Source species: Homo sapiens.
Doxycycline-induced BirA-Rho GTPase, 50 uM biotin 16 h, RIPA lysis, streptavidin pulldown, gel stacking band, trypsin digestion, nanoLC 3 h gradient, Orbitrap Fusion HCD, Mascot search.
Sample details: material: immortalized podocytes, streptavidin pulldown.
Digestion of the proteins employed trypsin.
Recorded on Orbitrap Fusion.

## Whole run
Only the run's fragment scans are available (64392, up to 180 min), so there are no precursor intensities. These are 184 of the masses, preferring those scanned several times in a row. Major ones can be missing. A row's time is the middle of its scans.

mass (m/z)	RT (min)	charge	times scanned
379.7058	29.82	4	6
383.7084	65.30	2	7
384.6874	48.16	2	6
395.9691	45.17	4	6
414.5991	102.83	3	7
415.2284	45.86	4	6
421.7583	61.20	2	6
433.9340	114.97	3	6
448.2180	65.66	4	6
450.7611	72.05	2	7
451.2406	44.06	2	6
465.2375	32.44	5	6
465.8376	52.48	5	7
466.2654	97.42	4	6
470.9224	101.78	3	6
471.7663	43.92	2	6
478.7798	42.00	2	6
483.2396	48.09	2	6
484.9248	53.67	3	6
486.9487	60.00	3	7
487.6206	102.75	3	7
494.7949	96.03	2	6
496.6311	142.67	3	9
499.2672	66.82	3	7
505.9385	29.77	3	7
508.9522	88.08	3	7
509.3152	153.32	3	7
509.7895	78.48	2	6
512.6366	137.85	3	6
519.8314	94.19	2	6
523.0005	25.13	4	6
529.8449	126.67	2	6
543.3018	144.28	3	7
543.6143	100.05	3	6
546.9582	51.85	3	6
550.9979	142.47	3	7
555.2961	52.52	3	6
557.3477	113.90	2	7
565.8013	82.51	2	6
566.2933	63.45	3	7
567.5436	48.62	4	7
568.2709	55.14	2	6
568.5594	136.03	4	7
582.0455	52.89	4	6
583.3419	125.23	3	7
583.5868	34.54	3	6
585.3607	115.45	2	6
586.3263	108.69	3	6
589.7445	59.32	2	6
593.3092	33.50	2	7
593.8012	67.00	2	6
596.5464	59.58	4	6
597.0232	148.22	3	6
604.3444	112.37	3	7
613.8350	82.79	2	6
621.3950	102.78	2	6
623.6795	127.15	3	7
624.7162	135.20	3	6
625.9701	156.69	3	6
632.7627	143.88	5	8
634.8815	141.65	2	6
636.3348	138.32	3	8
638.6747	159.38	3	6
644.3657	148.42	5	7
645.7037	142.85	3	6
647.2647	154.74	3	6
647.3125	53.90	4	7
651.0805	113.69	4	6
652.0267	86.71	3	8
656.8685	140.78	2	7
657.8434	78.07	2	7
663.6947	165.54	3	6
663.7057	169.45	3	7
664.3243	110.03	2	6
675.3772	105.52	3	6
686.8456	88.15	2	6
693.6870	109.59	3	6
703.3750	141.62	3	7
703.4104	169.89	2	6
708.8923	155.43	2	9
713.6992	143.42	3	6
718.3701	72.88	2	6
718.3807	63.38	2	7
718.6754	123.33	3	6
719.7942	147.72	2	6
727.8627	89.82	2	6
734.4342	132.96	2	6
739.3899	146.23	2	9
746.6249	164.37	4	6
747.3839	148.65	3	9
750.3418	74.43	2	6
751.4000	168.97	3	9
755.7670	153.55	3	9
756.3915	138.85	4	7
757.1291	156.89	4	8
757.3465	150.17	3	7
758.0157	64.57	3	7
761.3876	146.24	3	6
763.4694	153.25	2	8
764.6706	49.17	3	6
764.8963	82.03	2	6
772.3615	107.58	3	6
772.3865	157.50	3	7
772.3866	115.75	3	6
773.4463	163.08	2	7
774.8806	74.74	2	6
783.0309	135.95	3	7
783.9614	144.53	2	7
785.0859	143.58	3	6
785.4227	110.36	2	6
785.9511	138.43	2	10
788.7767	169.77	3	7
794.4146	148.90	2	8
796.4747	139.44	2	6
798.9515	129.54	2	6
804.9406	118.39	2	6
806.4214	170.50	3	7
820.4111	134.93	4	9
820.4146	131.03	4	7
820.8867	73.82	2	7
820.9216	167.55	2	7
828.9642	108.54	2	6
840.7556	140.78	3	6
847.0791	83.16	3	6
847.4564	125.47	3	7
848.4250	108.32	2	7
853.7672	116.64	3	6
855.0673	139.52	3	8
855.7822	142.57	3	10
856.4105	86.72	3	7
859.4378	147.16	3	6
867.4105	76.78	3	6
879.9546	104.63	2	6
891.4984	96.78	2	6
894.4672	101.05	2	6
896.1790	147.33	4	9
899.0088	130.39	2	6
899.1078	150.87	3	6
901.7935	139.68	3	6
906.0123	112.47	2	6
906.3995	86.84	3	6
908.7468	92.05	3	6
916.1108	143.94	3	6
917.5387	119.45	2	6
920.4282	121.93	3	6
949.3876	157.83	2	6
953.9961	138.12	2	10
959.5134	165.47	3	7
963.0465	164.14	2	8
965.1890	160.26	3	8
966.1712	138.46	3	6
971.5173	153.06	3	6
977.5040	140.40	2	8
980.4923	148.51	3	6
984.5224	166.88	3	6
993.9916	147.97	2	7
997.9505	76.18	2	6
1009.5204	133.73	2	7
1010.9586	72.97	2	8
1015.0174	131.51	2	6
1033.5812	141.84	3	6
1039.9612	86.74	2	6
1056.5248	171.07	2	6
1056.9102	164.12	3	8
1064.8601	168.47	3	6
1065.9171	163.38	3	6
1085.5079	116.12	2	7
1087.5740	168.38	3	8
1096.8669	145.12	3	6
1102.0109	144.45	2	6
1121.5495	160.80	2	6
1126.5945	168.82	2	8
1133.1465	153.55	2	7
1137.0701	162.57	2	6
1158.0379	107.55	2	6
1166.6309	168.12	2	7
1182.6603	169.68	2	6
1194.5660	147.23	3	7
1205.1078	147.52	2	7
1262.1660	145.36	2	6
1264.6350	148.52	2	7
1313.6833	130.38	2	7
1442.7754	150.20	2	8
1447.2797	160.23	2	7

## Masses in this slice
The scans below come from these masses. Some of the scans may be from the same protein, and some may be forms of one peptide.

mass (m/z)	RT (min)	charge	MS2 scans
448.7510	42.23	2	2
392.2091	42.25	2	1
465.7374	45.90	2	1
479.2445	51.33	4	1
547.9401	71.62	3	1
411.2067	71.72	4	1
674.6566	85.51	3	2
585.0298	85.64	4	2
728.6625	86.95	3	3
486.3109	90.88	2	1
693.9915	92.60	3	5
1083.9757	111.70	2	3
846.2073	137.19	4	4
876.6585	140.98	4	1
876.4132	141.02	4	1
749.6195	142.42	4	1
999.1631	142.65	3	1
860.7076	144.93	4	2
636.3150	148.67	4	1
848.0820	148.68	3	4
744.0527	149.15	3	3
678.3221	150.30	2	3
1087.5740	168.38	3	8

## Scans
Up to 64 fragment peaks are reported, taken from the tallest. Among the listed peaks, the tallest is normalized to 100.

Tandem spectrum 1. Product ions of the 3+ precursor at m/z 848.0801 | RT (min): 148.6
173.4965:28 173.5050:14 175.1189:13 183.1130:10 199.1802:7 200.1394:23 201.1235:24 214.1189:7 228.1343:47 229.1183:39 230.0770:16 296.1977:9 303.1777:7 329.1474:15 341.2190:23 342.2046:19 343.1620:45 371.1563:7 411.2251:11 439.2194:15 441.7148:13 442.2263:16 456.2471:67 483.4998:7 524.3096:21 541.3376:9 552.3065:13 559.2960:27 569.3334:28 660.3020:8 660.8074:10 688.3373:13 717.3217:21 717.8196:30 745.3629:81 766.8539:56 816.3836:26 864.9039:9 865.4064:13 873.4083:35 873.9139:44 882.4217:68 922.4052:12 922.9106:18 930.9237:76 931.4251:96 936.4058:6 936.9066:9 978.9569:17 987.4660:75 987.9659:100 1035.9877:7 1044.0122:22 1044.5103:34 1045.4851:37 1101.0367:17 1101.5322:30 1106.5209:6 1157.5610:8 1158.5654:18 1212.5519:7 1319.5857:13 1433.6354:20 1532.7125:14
Peptide candidates:
  LDINLLDNVVNC(+58.01)LYHGEGAQQR [99%]
Labelled peaks: 175.1189 y1; 200.1394 internal-IN-CO; 201.1235 a2; 214.1189 internal-NV; 228.1343 internal-IN; 229.1183 b2; 230.0770 internal-DN; 303.1777 y2; 329.1474 internal-DNV; 341.2190 internal-INL; 342.2046 b3; 343.1620 internal-DIN; 439.2194 b4-NH3; 441.7148 y8++; 456.2471 b4; 541.3376 a5; 552.3065 b5-NH3; 559.2960 y5; 569.3334 b5; 660.3020 y11++; 660.8074 y11++ isotope; 688.3373 y6; 717.3217 y12++; 717.8196 y12++ isotope; 745.3629 y7; 766.8539 y13++; 816.3836 y14++; 864.9039 y15-NH3++; 865.4064 y8-NH3; 873.4083 y15++; 873.9139 y15++ isotope; 882.4217 y8; 922.4052 y16-NH3++; 922.9106 y16-NH3++ isotope; 930.9237 y16++; 931.4251 y16++ isotope; 978.9569 y17-NH3++; 987.4660 y17++; 987.9659 y17++ isotope; 1044.0122 y18++; 1044.5103 y18++ isotope; 1045.4851 y9; 1101.0367 y19++; 1101.5322 y19++ isotope; 1157.5610 y20++; 1158.5654 y10; 1319.5857 y11; 1433.6354 y12; 1532.7125 y13

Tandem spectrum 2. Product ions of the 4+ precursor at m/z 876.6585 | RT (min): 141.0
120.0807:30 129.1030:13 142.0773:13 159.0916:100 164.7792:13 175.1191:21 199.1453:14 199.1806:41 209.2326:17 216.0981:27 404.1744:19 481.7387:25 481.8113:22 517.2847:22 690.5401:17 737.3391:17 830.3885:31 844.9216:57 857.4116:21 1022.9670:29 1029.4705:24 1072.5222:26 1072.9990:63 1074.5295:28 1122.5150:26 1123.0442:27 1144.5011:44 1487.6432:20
Peptide candidates:
  LITETNC(+58.01)QLWVVEEQSVSQ(+0.98)IDGDFEDYKR [80%]
Labelled peaks: 120.0807 F immonium; 159.0916 W immonium; 175.1191 y1; 199.1453 internal-VV; 199.1806 a2; 216.0981 internal-TN; 737.3391 y12++; 830.3885 y14++; 857.4116 y6; 1029.4705 y8; 1072.9990 y18++; 1074.5295 b9; 1122.5150 y19++; 1144.5011 y9

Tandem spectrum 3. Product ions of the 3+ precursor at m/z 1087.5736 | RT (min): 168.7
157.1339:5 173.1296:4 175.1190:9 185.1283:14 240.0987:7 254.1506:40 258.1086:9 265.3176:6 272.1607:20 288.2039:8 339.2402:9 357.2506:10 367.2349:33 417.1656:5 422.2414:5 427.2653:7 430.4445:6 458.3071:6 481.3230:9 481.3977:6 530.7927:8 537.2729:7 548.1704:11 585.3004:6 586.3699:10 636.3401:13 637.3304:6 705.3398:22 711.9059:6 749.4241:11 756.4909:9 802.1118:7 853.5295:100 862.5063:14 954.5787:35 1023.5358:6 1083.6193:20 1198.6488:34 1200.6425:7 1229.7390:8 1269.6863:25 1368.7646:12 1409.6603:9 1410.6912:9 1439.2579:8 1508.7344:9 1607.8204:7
Peptide candidates:
  ALSIPPNIDVLLC(+58.01)EQEVVADETPAVQAVLR [90%]
Labelled peaks: 157.1339 a2; 175.1190 y1; 185.1283 b2; 240.0987 internal-EQ-H2O; 254.1506 b3-H2O; 258.1086 internal-EQ; 272.1607 b3; 288.2039 y2; 367.2349 b4-H2O; 417.1656 internal-ADET; 422.2414 internal-IPPN; 427.2653 y8++; 458.3071 y4; 548.1704 internal-C(+58.01)EQE; 586.3699 y5; 636.3401 internal-PPNIDV; 853.5295 y8; 954.5787 y9; 1083.6193 y10; 1198.6488 y11; 1269.6863 y12; 1368.7646 y13

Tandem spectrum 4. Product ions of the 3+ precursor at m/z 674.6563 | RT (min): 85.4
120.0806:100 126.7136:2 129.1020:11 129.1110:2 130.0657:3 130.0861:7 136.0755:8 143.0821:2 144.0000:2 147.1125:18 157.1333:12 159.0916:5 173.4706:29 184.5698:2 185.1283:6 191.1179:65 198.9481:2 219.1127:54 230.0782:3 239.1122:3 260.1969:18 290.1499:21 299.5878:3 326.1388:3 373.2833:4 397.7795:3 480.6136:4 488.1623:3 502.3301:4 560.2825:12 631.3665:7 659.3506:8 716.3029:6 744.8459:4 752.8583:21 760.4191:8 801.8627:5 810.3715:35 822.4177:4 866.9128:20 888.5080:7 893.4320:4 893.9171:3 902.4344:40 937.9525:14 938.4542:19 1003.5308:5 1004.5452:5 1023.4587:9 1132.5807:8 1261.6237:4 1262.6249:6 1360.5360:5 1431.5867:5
Peptide candidates:
  FAALDNEEEDKEEEIIK [99%]
Labelled peaks: 120.0806 F immonium; 129.1020 y1-H2O; 130.0861 y1-NH3; 143.0821 internal-AA; 147.1125 y1; 157.1333 internal-AL-CO; 185.1283 internal-AL; 191.1179 a2; 219.1127 b2; 230.0782 internal-DN; 260.1969 y2; 290.1499 b3; 373.2833 y3; 488.1623 internal-DNEE; 502.3301 y4; 631.3665 y5; 752.8583 y12++; 760.4191 y6; 801.8627 y13-NH3++; 810.3715 y13++; 866.9128 y14++; 888.5080 y7; 893.4320 y15-H2O++; 893.9171 y15-NH3++; 902.4344 y15++; 937.9525 y16++; 938.4542 y16++ isotope; 1003.5308 y8; 1132.5807 y9; 1261.6237 y10; 1262.6249 y10 isotope

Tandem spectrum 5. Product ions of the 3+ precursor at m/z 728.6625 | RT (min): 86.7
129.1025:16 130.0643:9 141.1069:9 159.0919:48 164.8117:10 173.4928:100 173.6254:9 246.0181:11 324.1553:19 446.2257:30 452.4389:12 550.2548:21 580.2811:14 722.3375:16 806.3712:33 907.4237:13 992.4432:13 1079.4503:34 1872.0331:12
Peptide candidates:
  QQPPEPEWIGDGESTSPSDK [90%]
Labelled peaks: 129.1025 y1-H2O; 159.0919 W immonium; 324.1553 internal-PPE; 446.2257 y4; 550.2548 internal-PPEPE; 806.3712 b7; 992.4432 b8; 1079.4503 y11

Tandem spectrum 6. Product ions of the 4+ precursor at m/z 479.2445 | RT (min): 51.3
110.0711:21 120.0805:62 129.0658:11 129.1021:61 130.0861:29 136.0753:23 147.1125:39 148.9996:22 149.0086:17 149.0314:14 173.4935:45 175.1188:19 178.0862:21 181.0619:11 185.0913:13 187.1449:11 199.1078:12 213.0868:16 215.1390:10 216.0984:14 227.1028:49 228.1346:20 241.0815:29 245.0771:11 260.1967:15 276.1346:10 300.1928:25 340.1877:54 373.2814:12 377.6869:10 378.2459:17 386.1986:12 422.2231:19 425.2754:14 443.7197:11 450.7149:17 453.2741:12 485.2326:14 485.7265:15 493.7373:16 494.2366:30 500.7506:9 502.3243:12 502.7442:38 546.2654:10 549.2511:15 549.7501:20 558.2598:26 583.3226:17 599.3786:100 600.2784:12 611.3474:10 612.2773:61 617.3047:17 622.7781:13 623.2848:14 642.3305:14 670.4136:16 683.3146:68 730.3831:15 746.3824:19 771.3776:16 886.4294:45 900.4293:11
Peptide candidates:
  RKNQDEESQEAPELLK [99%]
Labelled peaks: 129.1021 y1-H2O; 130.0861 y1-NH3; 147.1125 y1; 187.1449 y3++; 260.1967 y2; 300.1928 y5++; 340.1877 internal-PEL; 373.2814 y3; 450.7149 b7++; 453.2741 internal-PELL; 494.2366 b8++; 502.3243 y4; 549.2511 b9-H2O++; 549.7501 b9-NH3++; 558.2598 b9++; 599.3786 y5; 622.7781 b10++; 623.2848 b10++ isotope; 642.3305 b5; 670.4136 y6; 771.3776 b6; 900.4293 b7

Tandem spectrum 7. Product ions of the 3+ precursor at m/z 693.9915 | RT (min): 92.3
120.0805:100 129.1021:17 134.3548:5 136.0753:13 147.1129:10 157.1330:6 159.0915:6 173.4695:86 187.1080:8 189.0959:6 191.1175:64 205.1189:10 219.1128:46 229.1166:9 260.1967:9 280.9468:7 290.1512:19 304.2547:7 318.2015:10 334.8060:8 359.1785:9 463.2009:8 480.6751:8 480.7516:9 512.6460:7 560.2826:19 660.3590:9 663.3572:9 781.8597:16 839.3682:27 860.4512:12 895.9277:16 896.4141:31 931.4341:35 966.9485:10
Peptide candidates:
  FAALDNEEEDK(+58.01)EEEIIK [30%]
Labelled peaks: 120.0805 F immonium; 129.1021 y1-H2O; 147.1129 y1; 191.1175 a2; 219.1128 b2; 229.1166 internal-LD; 260.1967 y2; 290.1512 b3; 781.8597 y12++; 839.3682 y13++; 895.9277 y14++; 931.4341 y15++; 966.9485 y16++

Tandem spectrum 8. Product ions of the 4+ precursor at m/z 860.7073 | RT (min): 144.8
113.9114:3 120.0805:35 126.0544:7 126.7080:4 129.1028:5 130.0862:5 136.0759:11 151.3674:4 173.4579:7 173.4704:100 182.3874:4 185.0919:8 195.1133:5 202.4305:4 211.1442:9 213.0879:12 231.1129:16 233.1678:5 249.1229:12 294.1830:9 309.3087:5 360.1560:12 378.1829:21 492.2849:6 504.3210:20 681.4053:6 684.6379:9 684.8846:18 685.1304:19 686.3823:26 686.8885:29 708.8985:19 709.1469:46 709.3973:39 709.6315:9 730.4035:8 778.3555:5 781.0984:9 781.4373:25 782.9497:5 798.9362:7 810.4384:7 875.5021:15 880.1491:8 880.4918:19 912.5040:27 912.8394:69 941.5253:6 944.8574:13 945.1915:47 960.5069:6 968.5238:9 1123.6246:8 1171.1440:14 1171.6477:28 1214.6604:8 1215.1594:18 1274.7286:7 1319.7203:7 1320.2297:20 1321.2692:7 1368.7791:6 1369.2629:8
Peptide candidates:
  FTFPDPPPLSPPVLGLHGVTFGYQGQK(+58.01)PLFK [40%]
Labelled peaks: 120.0805 F immonium; 129.1028 y1-H2O; 130.0862 y1-NH3; 136.0759 Y immonium; 231.1129 b2-H2O; 249.1229 b2; 294.1830 y2; 360.1560 internal-FPD; 378.1829 b3-H2O; 492.2849 internal-PPPLS; 504.3210 y4; 781.0984 y21+++; 781.4373 y21+++ isotope; 875.5021 y7; 880.1491 y24+++; 912.5040 y25+++; 912.8394 y25+++ isotope; 944.8574 y26+++; 1171.1440 y21++; 1171.6477 y21++ isotope; 1214.6604 y22++; 1215.1594 y22++ isotope; 1319.7203 y24++; 1320.2297 y24++ isotope

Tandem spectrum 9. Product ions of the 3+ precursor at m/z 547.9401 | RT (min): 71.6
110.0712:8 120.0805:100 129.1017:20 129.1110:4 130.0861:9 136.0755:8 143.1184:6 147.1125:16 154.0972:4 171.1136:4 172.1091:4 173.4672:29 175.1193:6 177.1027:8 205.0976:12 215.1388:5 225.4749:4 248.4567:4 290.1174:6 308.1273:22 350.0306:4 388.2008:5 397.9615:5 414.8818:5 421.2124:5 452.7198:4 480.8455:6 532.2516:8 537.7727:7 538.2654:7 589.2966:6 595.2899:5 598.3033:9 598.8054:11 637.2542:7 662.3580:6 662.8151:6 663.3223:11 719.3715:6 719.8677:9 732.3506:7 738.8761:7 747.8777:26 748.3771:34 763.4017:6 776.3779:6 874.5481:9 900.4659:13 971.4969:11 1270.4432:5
Peptide candidates:
  FGLESHAHTIQIC(+58.01)K [99%]
Labelled peaks: 110.0712 H immonium; 120.0805 F immonium; 129.1017 y1-H2O; 130.0861 y1-NH3; 143.1184 internal-GL-CO; 147.1125 y1; 171.1136 internal-GL; 177.1027 a2; 205.0976 b2; 215.1388 internal-TI; 290.1174 y2-H2O; 308.1273 y2; 421.2124 y3; 532.2516 y4-NH3; 538.2654 b10-H2O++; 589.2966 y10-H2O++; 598.3033 y10++; 598.8054 y10++ isotope; 662.3580 y5; 662.8151 y11++; 719.3715 y12++; 719.8677 y12++ isotope; 738.8761 y13-H2O++; 747.8777 y13++; 748.3771 y13++ isotope; 763.4017 y6; 900.4659 y7; 971.4969 y8

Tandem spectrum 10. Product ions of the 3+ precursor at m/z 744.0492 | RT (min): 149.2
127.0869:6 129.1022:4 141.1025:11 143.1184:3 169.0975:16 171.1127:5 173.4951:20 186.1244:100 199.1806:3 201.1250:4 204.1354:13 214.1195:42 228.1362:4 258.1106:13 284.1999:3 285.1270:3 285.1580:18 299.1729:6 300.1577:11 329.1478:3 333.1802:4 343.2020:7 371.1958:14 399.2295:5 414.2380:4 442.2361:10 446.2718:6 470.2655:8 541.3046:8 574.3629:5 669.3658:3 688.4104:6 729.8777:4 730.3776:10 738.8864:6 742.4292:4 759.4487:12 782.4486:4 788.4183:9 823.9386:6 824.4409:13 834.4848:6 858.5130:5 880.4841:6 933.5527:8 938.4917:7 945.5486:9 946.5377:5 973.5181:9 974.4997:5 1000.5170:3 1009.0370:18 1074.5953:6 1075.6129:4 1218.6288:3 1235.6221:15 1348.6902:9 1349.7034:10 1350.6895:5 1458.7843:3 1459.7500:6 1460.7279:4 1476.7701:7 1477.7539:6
Peptide candidates:
  NVAADIAVQLC(+58.01)ESVANKLEGK [99%]
Labelled peaks: 186.1244 a2; 204.1354 y2; 214.1195 b2; 228.1362 internal-VQ; 258.1106 internal-AAD; 284.1999 internal-IAV; 285.1580 b3; 300.1577 internal-ADI; 333.1802 y3; 371.1958 internal-AADI; 399.2295 internal-DIAV; 446.2718 y4; 574.3629 y5; 688.4104 y6; 729.8777 y13-H2O++; 730.3776 y13-NH3++; 738.8864 y13++; 742.4292 y7-NH3; 759.4487 y7; 788.4183 y14++; 823.9386 y15++; 858.5130 y8; 880.4841 y16++; 945.5486 y9; 973.5181 y18++; 1000.5170 y19-NH3++; 1009.0370 y19++; 1074.5953 y10; 1235.6221 y11; 1348.6902 y12; 1349.7034 y12 isotope; 1459.7500 y13-NH3; 1476.7701 y13

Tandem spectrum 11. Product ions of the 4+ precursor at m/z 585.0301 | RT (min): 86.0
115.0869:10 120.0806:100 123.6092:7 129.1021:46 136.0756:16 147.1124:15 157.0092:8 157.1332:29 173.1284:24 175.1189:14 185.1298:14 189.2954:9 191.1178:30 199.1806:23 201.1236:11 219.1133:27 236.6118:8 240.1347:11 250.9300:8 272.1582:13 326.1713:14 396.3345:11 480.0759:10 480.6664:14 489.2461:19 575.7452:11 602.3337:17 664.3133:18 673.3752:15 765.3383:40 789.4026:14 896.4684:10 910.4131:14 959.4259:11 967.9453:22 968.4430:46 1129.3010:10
Peptide candidates:
  FAALDNEEEDKEEEIIK(+58.01)EK [20%]
  FAALDNEEEDK(+58.01)EEEIIKEK [15%]
These differ only in where the modification sits.
Labelled peaks, taking the likeliest candidate: 120.0806 F immonium; 129.1021 y1-H2O; 147.1124 y1; 191.1178 a2; 219.1133 b2; 602.3337 y9++; 910.4131 y14++; 959.4259 y15-NH3++; 967.9453 y15++; 968.4430 y15++ isotope

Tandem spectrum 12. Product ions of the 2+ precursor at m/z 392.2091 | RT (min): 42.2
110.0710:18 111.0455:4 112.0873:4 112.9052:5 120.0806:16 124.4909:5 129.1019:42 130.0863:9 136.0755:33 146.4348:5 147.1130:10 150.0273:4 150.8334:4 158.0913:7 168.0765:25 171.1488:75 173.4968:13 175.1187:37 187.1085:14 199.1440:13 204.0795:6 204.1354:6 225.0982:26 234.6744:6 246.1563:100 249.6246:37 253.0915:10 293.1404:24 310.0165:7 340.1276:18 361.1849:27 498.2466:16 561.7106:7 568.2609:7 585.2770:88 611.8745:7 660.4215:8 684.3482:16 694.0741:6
Peptide candidates:
  VVSHDAR [99%]
Labelled peaks: 110.0710 H immonium; 112.0873 R-NH3 immonium; 158.0913 y1-NH3; 171.1488 a2; 175.1187 y1; 187.1085 internal-VS; 199.1440 b2; 225.0982 internal-SH; 246.1563 y2; 249.6246 y4++; 253.0915 internal-HD; 293.1404 y5++; 340.1276 internal-SHD; 361.1849 y3; 498.2466 y4; 585.2770 y5; 684.3482 y6

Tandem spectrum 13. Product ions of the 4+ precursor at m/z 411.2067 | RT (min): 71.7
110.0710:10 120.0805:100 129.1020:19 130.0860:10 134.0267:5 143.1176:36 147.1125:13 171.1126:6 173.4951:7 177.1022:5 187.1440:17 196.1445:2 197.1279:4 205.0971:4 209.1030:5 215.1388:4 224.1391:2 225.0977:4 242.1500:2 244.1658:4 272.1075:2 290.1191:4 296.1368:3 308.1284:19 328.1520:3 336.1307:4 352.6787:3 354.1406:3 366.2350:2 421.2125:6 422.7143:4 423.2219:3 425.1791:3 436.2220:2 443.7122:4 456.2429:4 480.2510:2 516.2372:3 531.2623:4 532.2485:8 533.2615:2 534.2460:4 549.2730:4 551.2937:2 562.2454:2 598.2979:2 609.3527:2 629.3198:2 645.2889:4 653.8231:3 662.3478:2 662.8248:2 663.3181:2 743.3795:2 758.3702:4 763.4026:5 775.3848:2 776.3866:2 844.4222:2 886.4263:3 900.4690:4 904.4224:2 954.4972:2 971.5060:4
The same neutral mass as scan 9, in a different charge state and at about the same time. Shared peaks include scan 9's y2, y3, y5, y6, y7, y8, y10++ and y11++.
Peptide candidates:
  FGLESHAHTIQIC(+58.01)K [99%]
Labelled peaks: 110.0710 H immonium; 120.0805 F immonium; 129.1020 y1-H2O; 130.0860 y1-NH3; 143.1176 internal-GL-CO; 147.1125 y1; 171.1126 internal-GL; 177.1022 a2; 187.1440 internal-TI-CO; 197.1279 internal-TI-H2O; 205.0971 b2; 209.1030 internal-HA; 215.1388 internal-TI; 225.0977 internal-SH; 242.1500 internal-IQ; 290.1191 y2-H2O; 296.1368 internal-SHA; 308.1284 y2; 336.1307 internal-ESH-H2O; 354.1406 internal-ESH; 421.2125 y3; 425.1791 internal-ESHA; 516.2372 b5-H2O; 531.2623 y4-H2O; 532.2485 y4-NH3; 534.2460 b5; 549.2730 y4; 598.2979 y10++; 653.8231 y11-H2O++; 662.3478 y5; 662.8248 y11++; 763.4026 y6; 900.4690 y7; 971.5060 y8

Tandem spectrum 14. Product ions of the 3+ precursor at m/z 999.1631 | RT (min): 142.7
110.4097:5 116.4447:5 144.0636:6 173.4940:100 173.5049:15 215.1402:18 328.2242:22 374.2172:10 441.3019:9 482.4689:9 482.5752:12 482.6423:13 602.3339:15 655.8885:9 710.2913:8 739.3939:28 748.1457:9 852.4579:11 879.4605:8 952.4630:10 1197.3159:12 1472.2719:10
Peptide candidates:
  TLLIVSHDQGFLDDVC(+58.01)TDIIHLDAQR [90%]
Labelled peaks: 215.1402 b2; 328.2242 b3; 374.2172 y3; 441.3019 b4; 602.3339 y5; 739.3939 y6; 852.4579 y7

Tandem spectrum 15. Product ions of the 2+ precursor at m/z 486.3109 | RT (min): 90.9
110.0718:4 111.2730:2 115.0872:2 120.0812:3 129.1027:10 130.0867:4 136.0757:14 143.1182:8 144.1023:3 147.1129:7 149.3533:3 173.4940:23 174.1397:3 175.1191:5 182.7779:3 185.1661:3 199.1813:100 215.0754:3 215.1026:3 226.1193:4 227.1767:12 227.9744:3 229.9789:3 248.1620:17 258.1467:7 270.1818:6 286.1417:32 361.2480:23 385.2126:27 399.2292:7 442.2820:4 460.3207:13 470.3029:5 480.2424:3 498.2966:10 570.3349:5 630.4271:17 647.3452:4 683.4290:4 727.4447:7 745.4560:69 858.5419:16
Peptide candidates:
  LIDGIVLTK [99%]
Labelled peaks: 129.1027 y1-H2O; 130.0867 y1-NH3; 147.1129 y1; 199.1813 a2; 227.1767 b2; 248.1620 y2; 286.1417 internal-IDG; 361.2480 y3; 385.2126 internal-DGIV; 399.2292 b4; 460.3207 y4; 630.4271 y6; 727.4447 y7-H2O; 745.4560 y7; 858.5419 y8

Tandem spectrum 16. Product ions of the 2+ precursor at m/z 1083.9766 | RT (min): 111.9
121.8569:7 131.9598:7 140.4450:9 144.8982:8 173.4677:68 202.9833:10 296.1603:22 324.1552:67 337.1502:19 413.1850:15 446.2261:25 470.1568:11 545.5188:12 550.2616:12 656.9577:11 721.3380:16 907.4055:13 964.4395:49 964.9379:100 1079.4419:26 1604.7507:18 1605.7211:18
Peptide candidates:
  (-17.03)-QQPPEPEWIGDGESTSPSDK [90%]
Labelled peaks: 324.1552 internal-PPE; 337.1502 b3; 413.1850 internal-PEW; 446.2261 y4; 721.3380 y7; 907.4055 y9; 964.4395 y18++; 964.9379 y18++ isotope; 1079.4419 y11

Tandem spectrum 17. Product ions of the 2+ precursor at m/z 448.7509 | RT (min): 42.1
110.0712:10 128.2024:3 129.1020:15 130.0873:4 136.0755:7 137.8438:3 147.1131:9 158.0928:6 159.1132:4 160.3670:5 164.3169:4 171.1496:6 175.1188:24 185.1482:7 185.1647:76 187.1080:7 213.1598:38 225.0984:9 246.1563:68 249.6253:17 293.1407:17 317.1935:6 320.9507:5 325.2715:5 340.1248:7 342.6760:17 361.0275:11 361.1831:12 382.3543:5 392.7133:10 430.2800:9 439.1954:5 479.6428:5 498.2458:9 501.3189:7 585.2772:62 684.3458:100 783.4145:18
Against scan 12, this peptide measures about 113.08 Da heavier. Shared peaks include that scan's y1, y2, y3, y4, y4++, y5, y5++ and y6.
Peptide candidates:
  IVVSHDAR [99%]
Labelled peaks: 110.0712 H immonium; 158.0928 y1-NH3; 159.1132 internal-VS-CO; 175.1188 y1; 185.1647 a2; 187.1080 internal-VS; 213.1598 b2; 225.0984 internal-SH; 246.1563 y2; 249.6253 y4++; 293.1407 y5++; 340.1248 internal-SHD; 342.6760 y6++; 361.1831 y3; 439.1954 internal-VSHD; 498.2458 y4; 585.2772 y5; 684.3458 y6; 783.4145 y7

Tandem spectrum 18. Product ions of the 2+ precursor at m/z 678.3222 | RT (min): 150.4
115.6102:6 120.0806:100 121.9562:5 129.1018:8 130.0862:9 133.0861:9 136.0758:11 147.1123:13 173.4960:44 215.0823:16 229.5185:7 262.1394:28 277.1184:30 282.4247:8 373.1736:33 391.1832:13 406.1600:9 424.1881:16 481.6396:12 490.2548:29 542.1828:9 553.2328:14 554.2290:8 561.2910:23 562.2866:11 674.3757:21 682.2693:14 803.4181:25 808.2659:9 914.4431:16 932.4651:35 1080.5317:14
Peptide candidates:
  (+27.99)-TFFEELAVEDK [90%]
Labelled peaks: 120.0806 F immonium; 129.1018 y1-H2O; 130.0862 y1-NH3; 147.1123 y1; 262.1394 y2; 277.1184 b2; 373.1736 y3-H2O; 391.1832 y3; 406.1600 internal-FEE; 424.1881 b3; 490.2548 y4; 553.2328 b4; 561.2910 y5; 674.3757 y6; 682.2693 b5; 803.4181 y7; 914.4431 y8-H2O; 932.4651 y8

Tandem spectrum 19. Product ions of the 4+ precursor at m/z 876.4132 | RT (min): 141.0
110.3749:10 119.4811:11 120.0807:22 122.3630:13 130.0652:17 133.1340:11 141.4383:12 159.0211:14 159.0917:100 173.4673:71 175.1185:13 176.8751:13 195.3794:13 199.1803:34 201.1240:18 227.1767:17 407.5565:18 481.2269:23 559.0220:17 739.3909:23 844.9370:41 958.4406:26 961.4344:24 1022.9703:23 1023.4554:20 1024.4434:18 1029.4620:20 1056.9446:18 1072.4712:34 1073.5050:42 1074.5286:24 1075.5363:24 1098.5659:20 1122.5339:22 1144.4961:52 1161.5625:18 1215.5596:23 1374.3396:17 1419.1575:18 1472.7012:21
Peptide candidates:
  LITETNC(+58.01)QLWVVEEQSVSQIDGDFEDYKR [90%]
Labelled peaks: 120.0807 F immonium; 159.0917 W immonium; 175.1185 y1; 199.1803 a2; 227.1767 b2; 958.4406 y16++; 961.4344 b8; 1022.9703 y17++; 1029.4620 y8; 1072.4712 y18++; 1074.5286 b9; 1075.5363 b9 isotope; 1144.4961 y9

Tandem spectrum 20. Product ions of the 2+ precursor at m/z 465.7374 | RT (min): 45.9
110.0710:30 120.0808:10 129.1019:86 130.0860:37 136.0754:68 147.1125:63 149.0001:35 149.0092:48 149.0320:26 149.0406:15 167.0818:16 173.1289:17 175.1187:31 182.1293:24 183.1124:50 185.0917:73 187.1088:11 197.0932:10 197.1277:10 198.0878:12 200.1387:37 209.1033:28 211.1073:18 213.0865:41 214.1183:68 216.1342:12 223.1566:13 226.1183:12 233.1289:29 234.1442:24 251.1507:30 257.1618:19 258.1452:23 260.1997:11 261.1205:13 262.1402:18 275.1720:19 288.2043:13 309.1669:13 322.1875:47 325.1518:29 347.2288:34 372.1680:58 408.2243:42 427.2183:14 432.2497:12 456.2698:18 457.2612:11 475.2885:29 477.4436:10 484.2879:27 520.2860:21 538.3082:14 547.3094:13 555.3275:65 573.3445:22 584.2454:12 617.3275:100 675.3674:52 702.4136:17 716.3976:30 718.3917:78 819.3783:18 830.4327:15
Peptide candidates:
  DPYAHLSK [99%]
Labelled peaks: 110.0710 H immonium; 129.1019 y1-H2O; 130.0860 y1-NH3; 136.0754 Y immonium; 147.1125 y1; 185.0917 a2; 213.0865 b2; 216.1342 y2-H2O; 234.1442 y2; 322.1875 internal-AHL; 347.2288 y3; 372.1680 internal-YAH; 408.2243 y7++; 484.2879 y4; 555.3275 y5; 584.2454 b5; 718.3917 y6

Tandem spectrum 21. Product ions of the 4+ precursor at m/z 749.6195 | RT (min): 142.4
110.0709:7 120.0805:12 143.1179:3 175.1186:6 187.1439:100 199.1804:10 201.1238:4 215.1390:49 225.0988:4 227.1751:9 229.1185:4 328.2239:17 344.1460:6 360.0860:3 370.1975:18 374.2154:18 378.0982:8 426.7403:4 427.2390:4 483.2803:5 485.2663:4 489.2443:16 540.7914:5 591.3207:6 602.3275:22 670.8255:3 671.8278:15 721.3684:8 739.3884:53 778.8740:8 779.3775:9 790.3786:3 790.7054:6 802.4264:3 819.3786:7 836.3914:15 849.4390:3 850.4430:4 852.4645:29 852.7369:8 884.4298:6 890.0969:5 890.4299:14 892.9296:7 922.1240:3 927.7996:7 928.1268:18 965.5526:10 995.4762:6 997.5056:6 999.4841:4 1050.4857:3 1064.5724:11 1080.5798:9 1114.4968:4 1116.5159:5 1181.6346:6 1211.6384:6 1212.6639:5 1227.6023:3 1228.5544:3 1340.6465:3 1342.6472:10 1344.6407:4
The same neutral mass as scan 14, at another charge and at about the same time. Shared peaks include scan 14's b2, b3, y3, y5, y6 and y7.
Peptide candidates:
  TLLIVSHDQGFLDDVC(+58.01)TDIIHLDAQR [90%]
Labelled peaks: 110.0709 H immonium; 120.0805 F immonium; 175.1186 y1; 187.1439 a2; 199.1804 internal-LL-CO; 201.1238 internal-LD-CO; 215.1390 b2; 225.0988 internal-SH; 227.1751 internal-LL; 229.1185 internal-LD; 328.2239 b3; 344.1460 internal-LDD; 360.0860 internal-C(+58.01)TD-H2O; 370.1975 y6++; 374.2154 y3; 378.0982 internal-C(+58.01)TD; 426.7403 y7++; 427.2390 y7++ isotope; 483.2803 y8++; 489.2443 y4; 540.7914 y9++; 591.3207 y10++; 602.3275 y5; 671.8278 y11++; 721.3684 y12++; 739.3884 y6; 778.8740 y13++; 779.3775 y13++ isotope; 790.3786 y20+++; 819.3786 y21+++; 836.3914 y14++; 852.4645 y7; 884.4298 y15-NH3++; 890.0969 y23+++; 890.4299 y23+++ isotope; 892.9296 y15++; 927.7996 y24+++; 928.1268 y24+++ isotope; 965.5526 y8; 1050.4857 y18-NH3++; 1064.5724 b10; 1080.5798 y9; 1116.5159 y19++; 1181.6346 y10; 1211.6384 b11; 1228.5544 y21++; 1342.6472 y11

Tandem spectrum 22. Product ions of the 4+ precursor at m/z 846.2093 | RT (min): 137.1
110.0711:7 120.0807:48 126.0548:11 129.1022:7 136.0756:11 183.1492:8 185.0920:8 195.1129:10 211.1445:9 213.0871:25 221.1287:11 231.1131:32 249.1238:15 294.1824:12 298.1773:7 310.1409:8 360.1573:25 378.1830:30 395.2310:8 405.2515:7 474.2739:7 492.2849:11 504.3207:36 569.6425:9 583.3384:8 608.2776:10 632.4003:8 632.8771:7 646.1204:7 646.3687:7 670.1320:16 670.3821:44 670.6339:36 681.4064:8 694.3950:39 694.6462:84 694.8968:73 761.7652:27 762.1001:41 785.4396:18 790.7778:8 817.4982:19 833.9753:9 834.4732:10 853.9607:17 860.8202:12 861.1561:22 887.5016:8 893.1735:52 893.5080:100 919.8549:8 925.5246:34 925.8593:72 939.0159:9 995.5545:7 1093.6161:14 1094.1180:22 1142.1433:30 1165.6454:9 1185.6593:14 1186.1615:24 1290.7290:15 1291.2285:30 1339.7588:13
Peptide candidates:
  FTFPDPPPLSPPVLGLHGVTFGYQGQKPLFK [99%]
Labelled peaks: 110.0711 H immonium; 120.0807 F immonium; 129.1022 y1-H2O; 136.0756 Y immonium; 221.1287 a2; 231.1131 b2-H2O; 249.1238 b2; 294.1824 y2; 298.1773 internal-PLS; 310.1409 internal-PDP; 360.1573 internal-FPD; 378.1830 b3-H2O; 395.2310 internal-PPLS; 405.2515 internal-PPPL; 492.2849 internal-PPPLS; 504.3207 y4; 569.6425 y15+++; 608.2776 b5; 761.7652 y21+++; 762.1001 y21+++ isotope; 790.7778 y22+++; 817.4982 y7; 853.9607 y15++; 860.8202 y24+++; 861.1561 y24+++ isotope; 893.1735 y25+++; 893.5080 y25+++ isotope; 925.5246 y26+++; 925.8593 y26+++ isotope; 939.0159 y17++; 995.5545 y18++; 1093.6161 y20++; 1094.1180 y20++ isotope; 1142.1433 y21++; 1165.6454 y10; 1185.6593 y22++; 1186.1615 y22++ isotope; 1290.7290 y24++; 1291.2285 y24++ isotope

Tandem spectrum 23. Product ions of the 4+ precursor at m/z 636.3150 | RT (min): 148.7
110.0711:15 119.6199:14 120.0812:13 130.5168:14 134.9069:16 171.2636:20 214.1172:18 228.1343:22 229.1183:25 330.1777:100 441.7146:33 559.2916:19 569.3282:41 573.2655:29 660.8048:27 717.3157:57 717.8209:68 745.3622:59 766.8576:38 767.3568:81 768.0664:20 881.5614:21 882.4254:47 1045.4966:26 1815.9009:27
The same neutral mass as scan 1, in a different charge state and at about the same time. Recurring here: that scan's b5, y5, y7, y8, y8++, y9, y12++ and y13++.
Peptide candidates:
  LDINLLDNVVNC(+58.01)LYHGEGAQQR [90%]
Labelled peaks: 110.0711 H immonium; 228.1343 internal-IN; 229.1183 b2; 441.7146 y8++; 559.2916 y5; 569.3282 b5; 717.3157 y12++; 717.8209 y12++ isotope; 745.3622 y7; 766.8576 y13++; 882.4254 y8; 1045.4966 y9

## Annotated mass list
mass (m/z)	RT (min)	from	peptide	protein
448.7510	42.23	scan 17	IVVSHDAR	ABCF1
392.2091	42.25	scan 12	VVSHDAR	ABCF1
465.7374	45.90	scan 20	DPYAHLSK	ABCF1
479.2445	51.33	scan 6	RKNQDEESQEAPELLK	ABCF1
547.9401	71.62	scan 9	FGLESHAHTIQIC(+58.01)K	ABCF1
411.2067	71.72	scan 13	FGLESHAHTIQIC(+58.01)K	ABCF1
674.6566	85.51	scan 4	FAALDNEEEDKEEEIIK	ABCF1
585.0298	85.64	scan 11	FAALDNEEEDKEEEIIK(+58.01)EK (only a guess)	ABCF1, if the peptide is right
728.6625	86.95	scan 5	QQPPEPEWIGDGESTSPSDK	ABCF1
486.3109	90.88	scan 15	LIDGIVLTK	SRPRA
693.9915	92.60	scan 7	FAALDNEEEDK(+58.01)EEEIIK (only a guess)	ABCF1, if the peptide is right
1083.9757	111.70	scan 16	(-17.03)-QQPPEPEWIGDGESTSPSDK	ABCF1
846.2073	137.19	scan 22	FTFPDPPPLSPPVLGLHGVTFGYQGQKPLFK	ABCF1
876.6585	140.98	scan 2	LITETNC(+58.01)QLWVVEEQSVSQ(+0.98)IDGDFEDYKR (uncertain)	ABCF1, if the peptide is right
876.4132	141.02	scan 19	LITETNC(+58.01)QLWVVEEQSVSQIDGDFEDYKR	ABCF1
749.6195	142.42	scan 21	TLLIVSHDQGFLDDVC(+58.01)TDIIHLDAQR	ABCF1
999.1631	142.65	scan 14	TLLIVSHDQGFLDDVC(+58.01)TDIIHLDAQR	ABCF1
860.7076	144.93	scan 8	FTFPDPPPLSPPVLGLHGVTFGYQGQK(+58.01)PLFK (only a guess)	ABCF1, if the peptide is right
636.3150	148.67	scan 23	LDINLLDNVVNC(+58.01)LYHGEGAQQR	XPO1
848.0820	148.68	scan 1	LDINLLDNVVNC(+58.01)LYHGEGAQQR	XPO1
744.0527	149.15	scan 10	NVAADIAVQLC(+58.01)ESVANKLEGK	SRPRA
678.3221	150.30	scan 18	(+27.99)-TFFEELAVEDK	ABCF1
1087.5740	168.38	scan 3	ALSIPPNIDVLLC(+58.01)EQEVVADETPAVQAVLR	ABCF1

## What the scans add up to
- Scans 3, 4, 5, 6, 9, 12, 13, 14, 16, 17, 18, 19, 20, 21 and 22: 12 peptides of ATP-binding cassette sub-family F member 1 (ABCF1, Q8NE71). These scans cover residues 7-26, 40-50, 193-209, 248-255, 353-382, 500-525, 588-603, 612-642, 729-742 and 793-829 of its 845 residues. Scans 2, 7, 8 and 11 may belong here too.
- Scans 10 and 15: 2 peptides of Signal recognition particle receptor subunit alpha (SRPRA, P08240). These scans cover residues 353-373 and 581-589 of its 638 residues.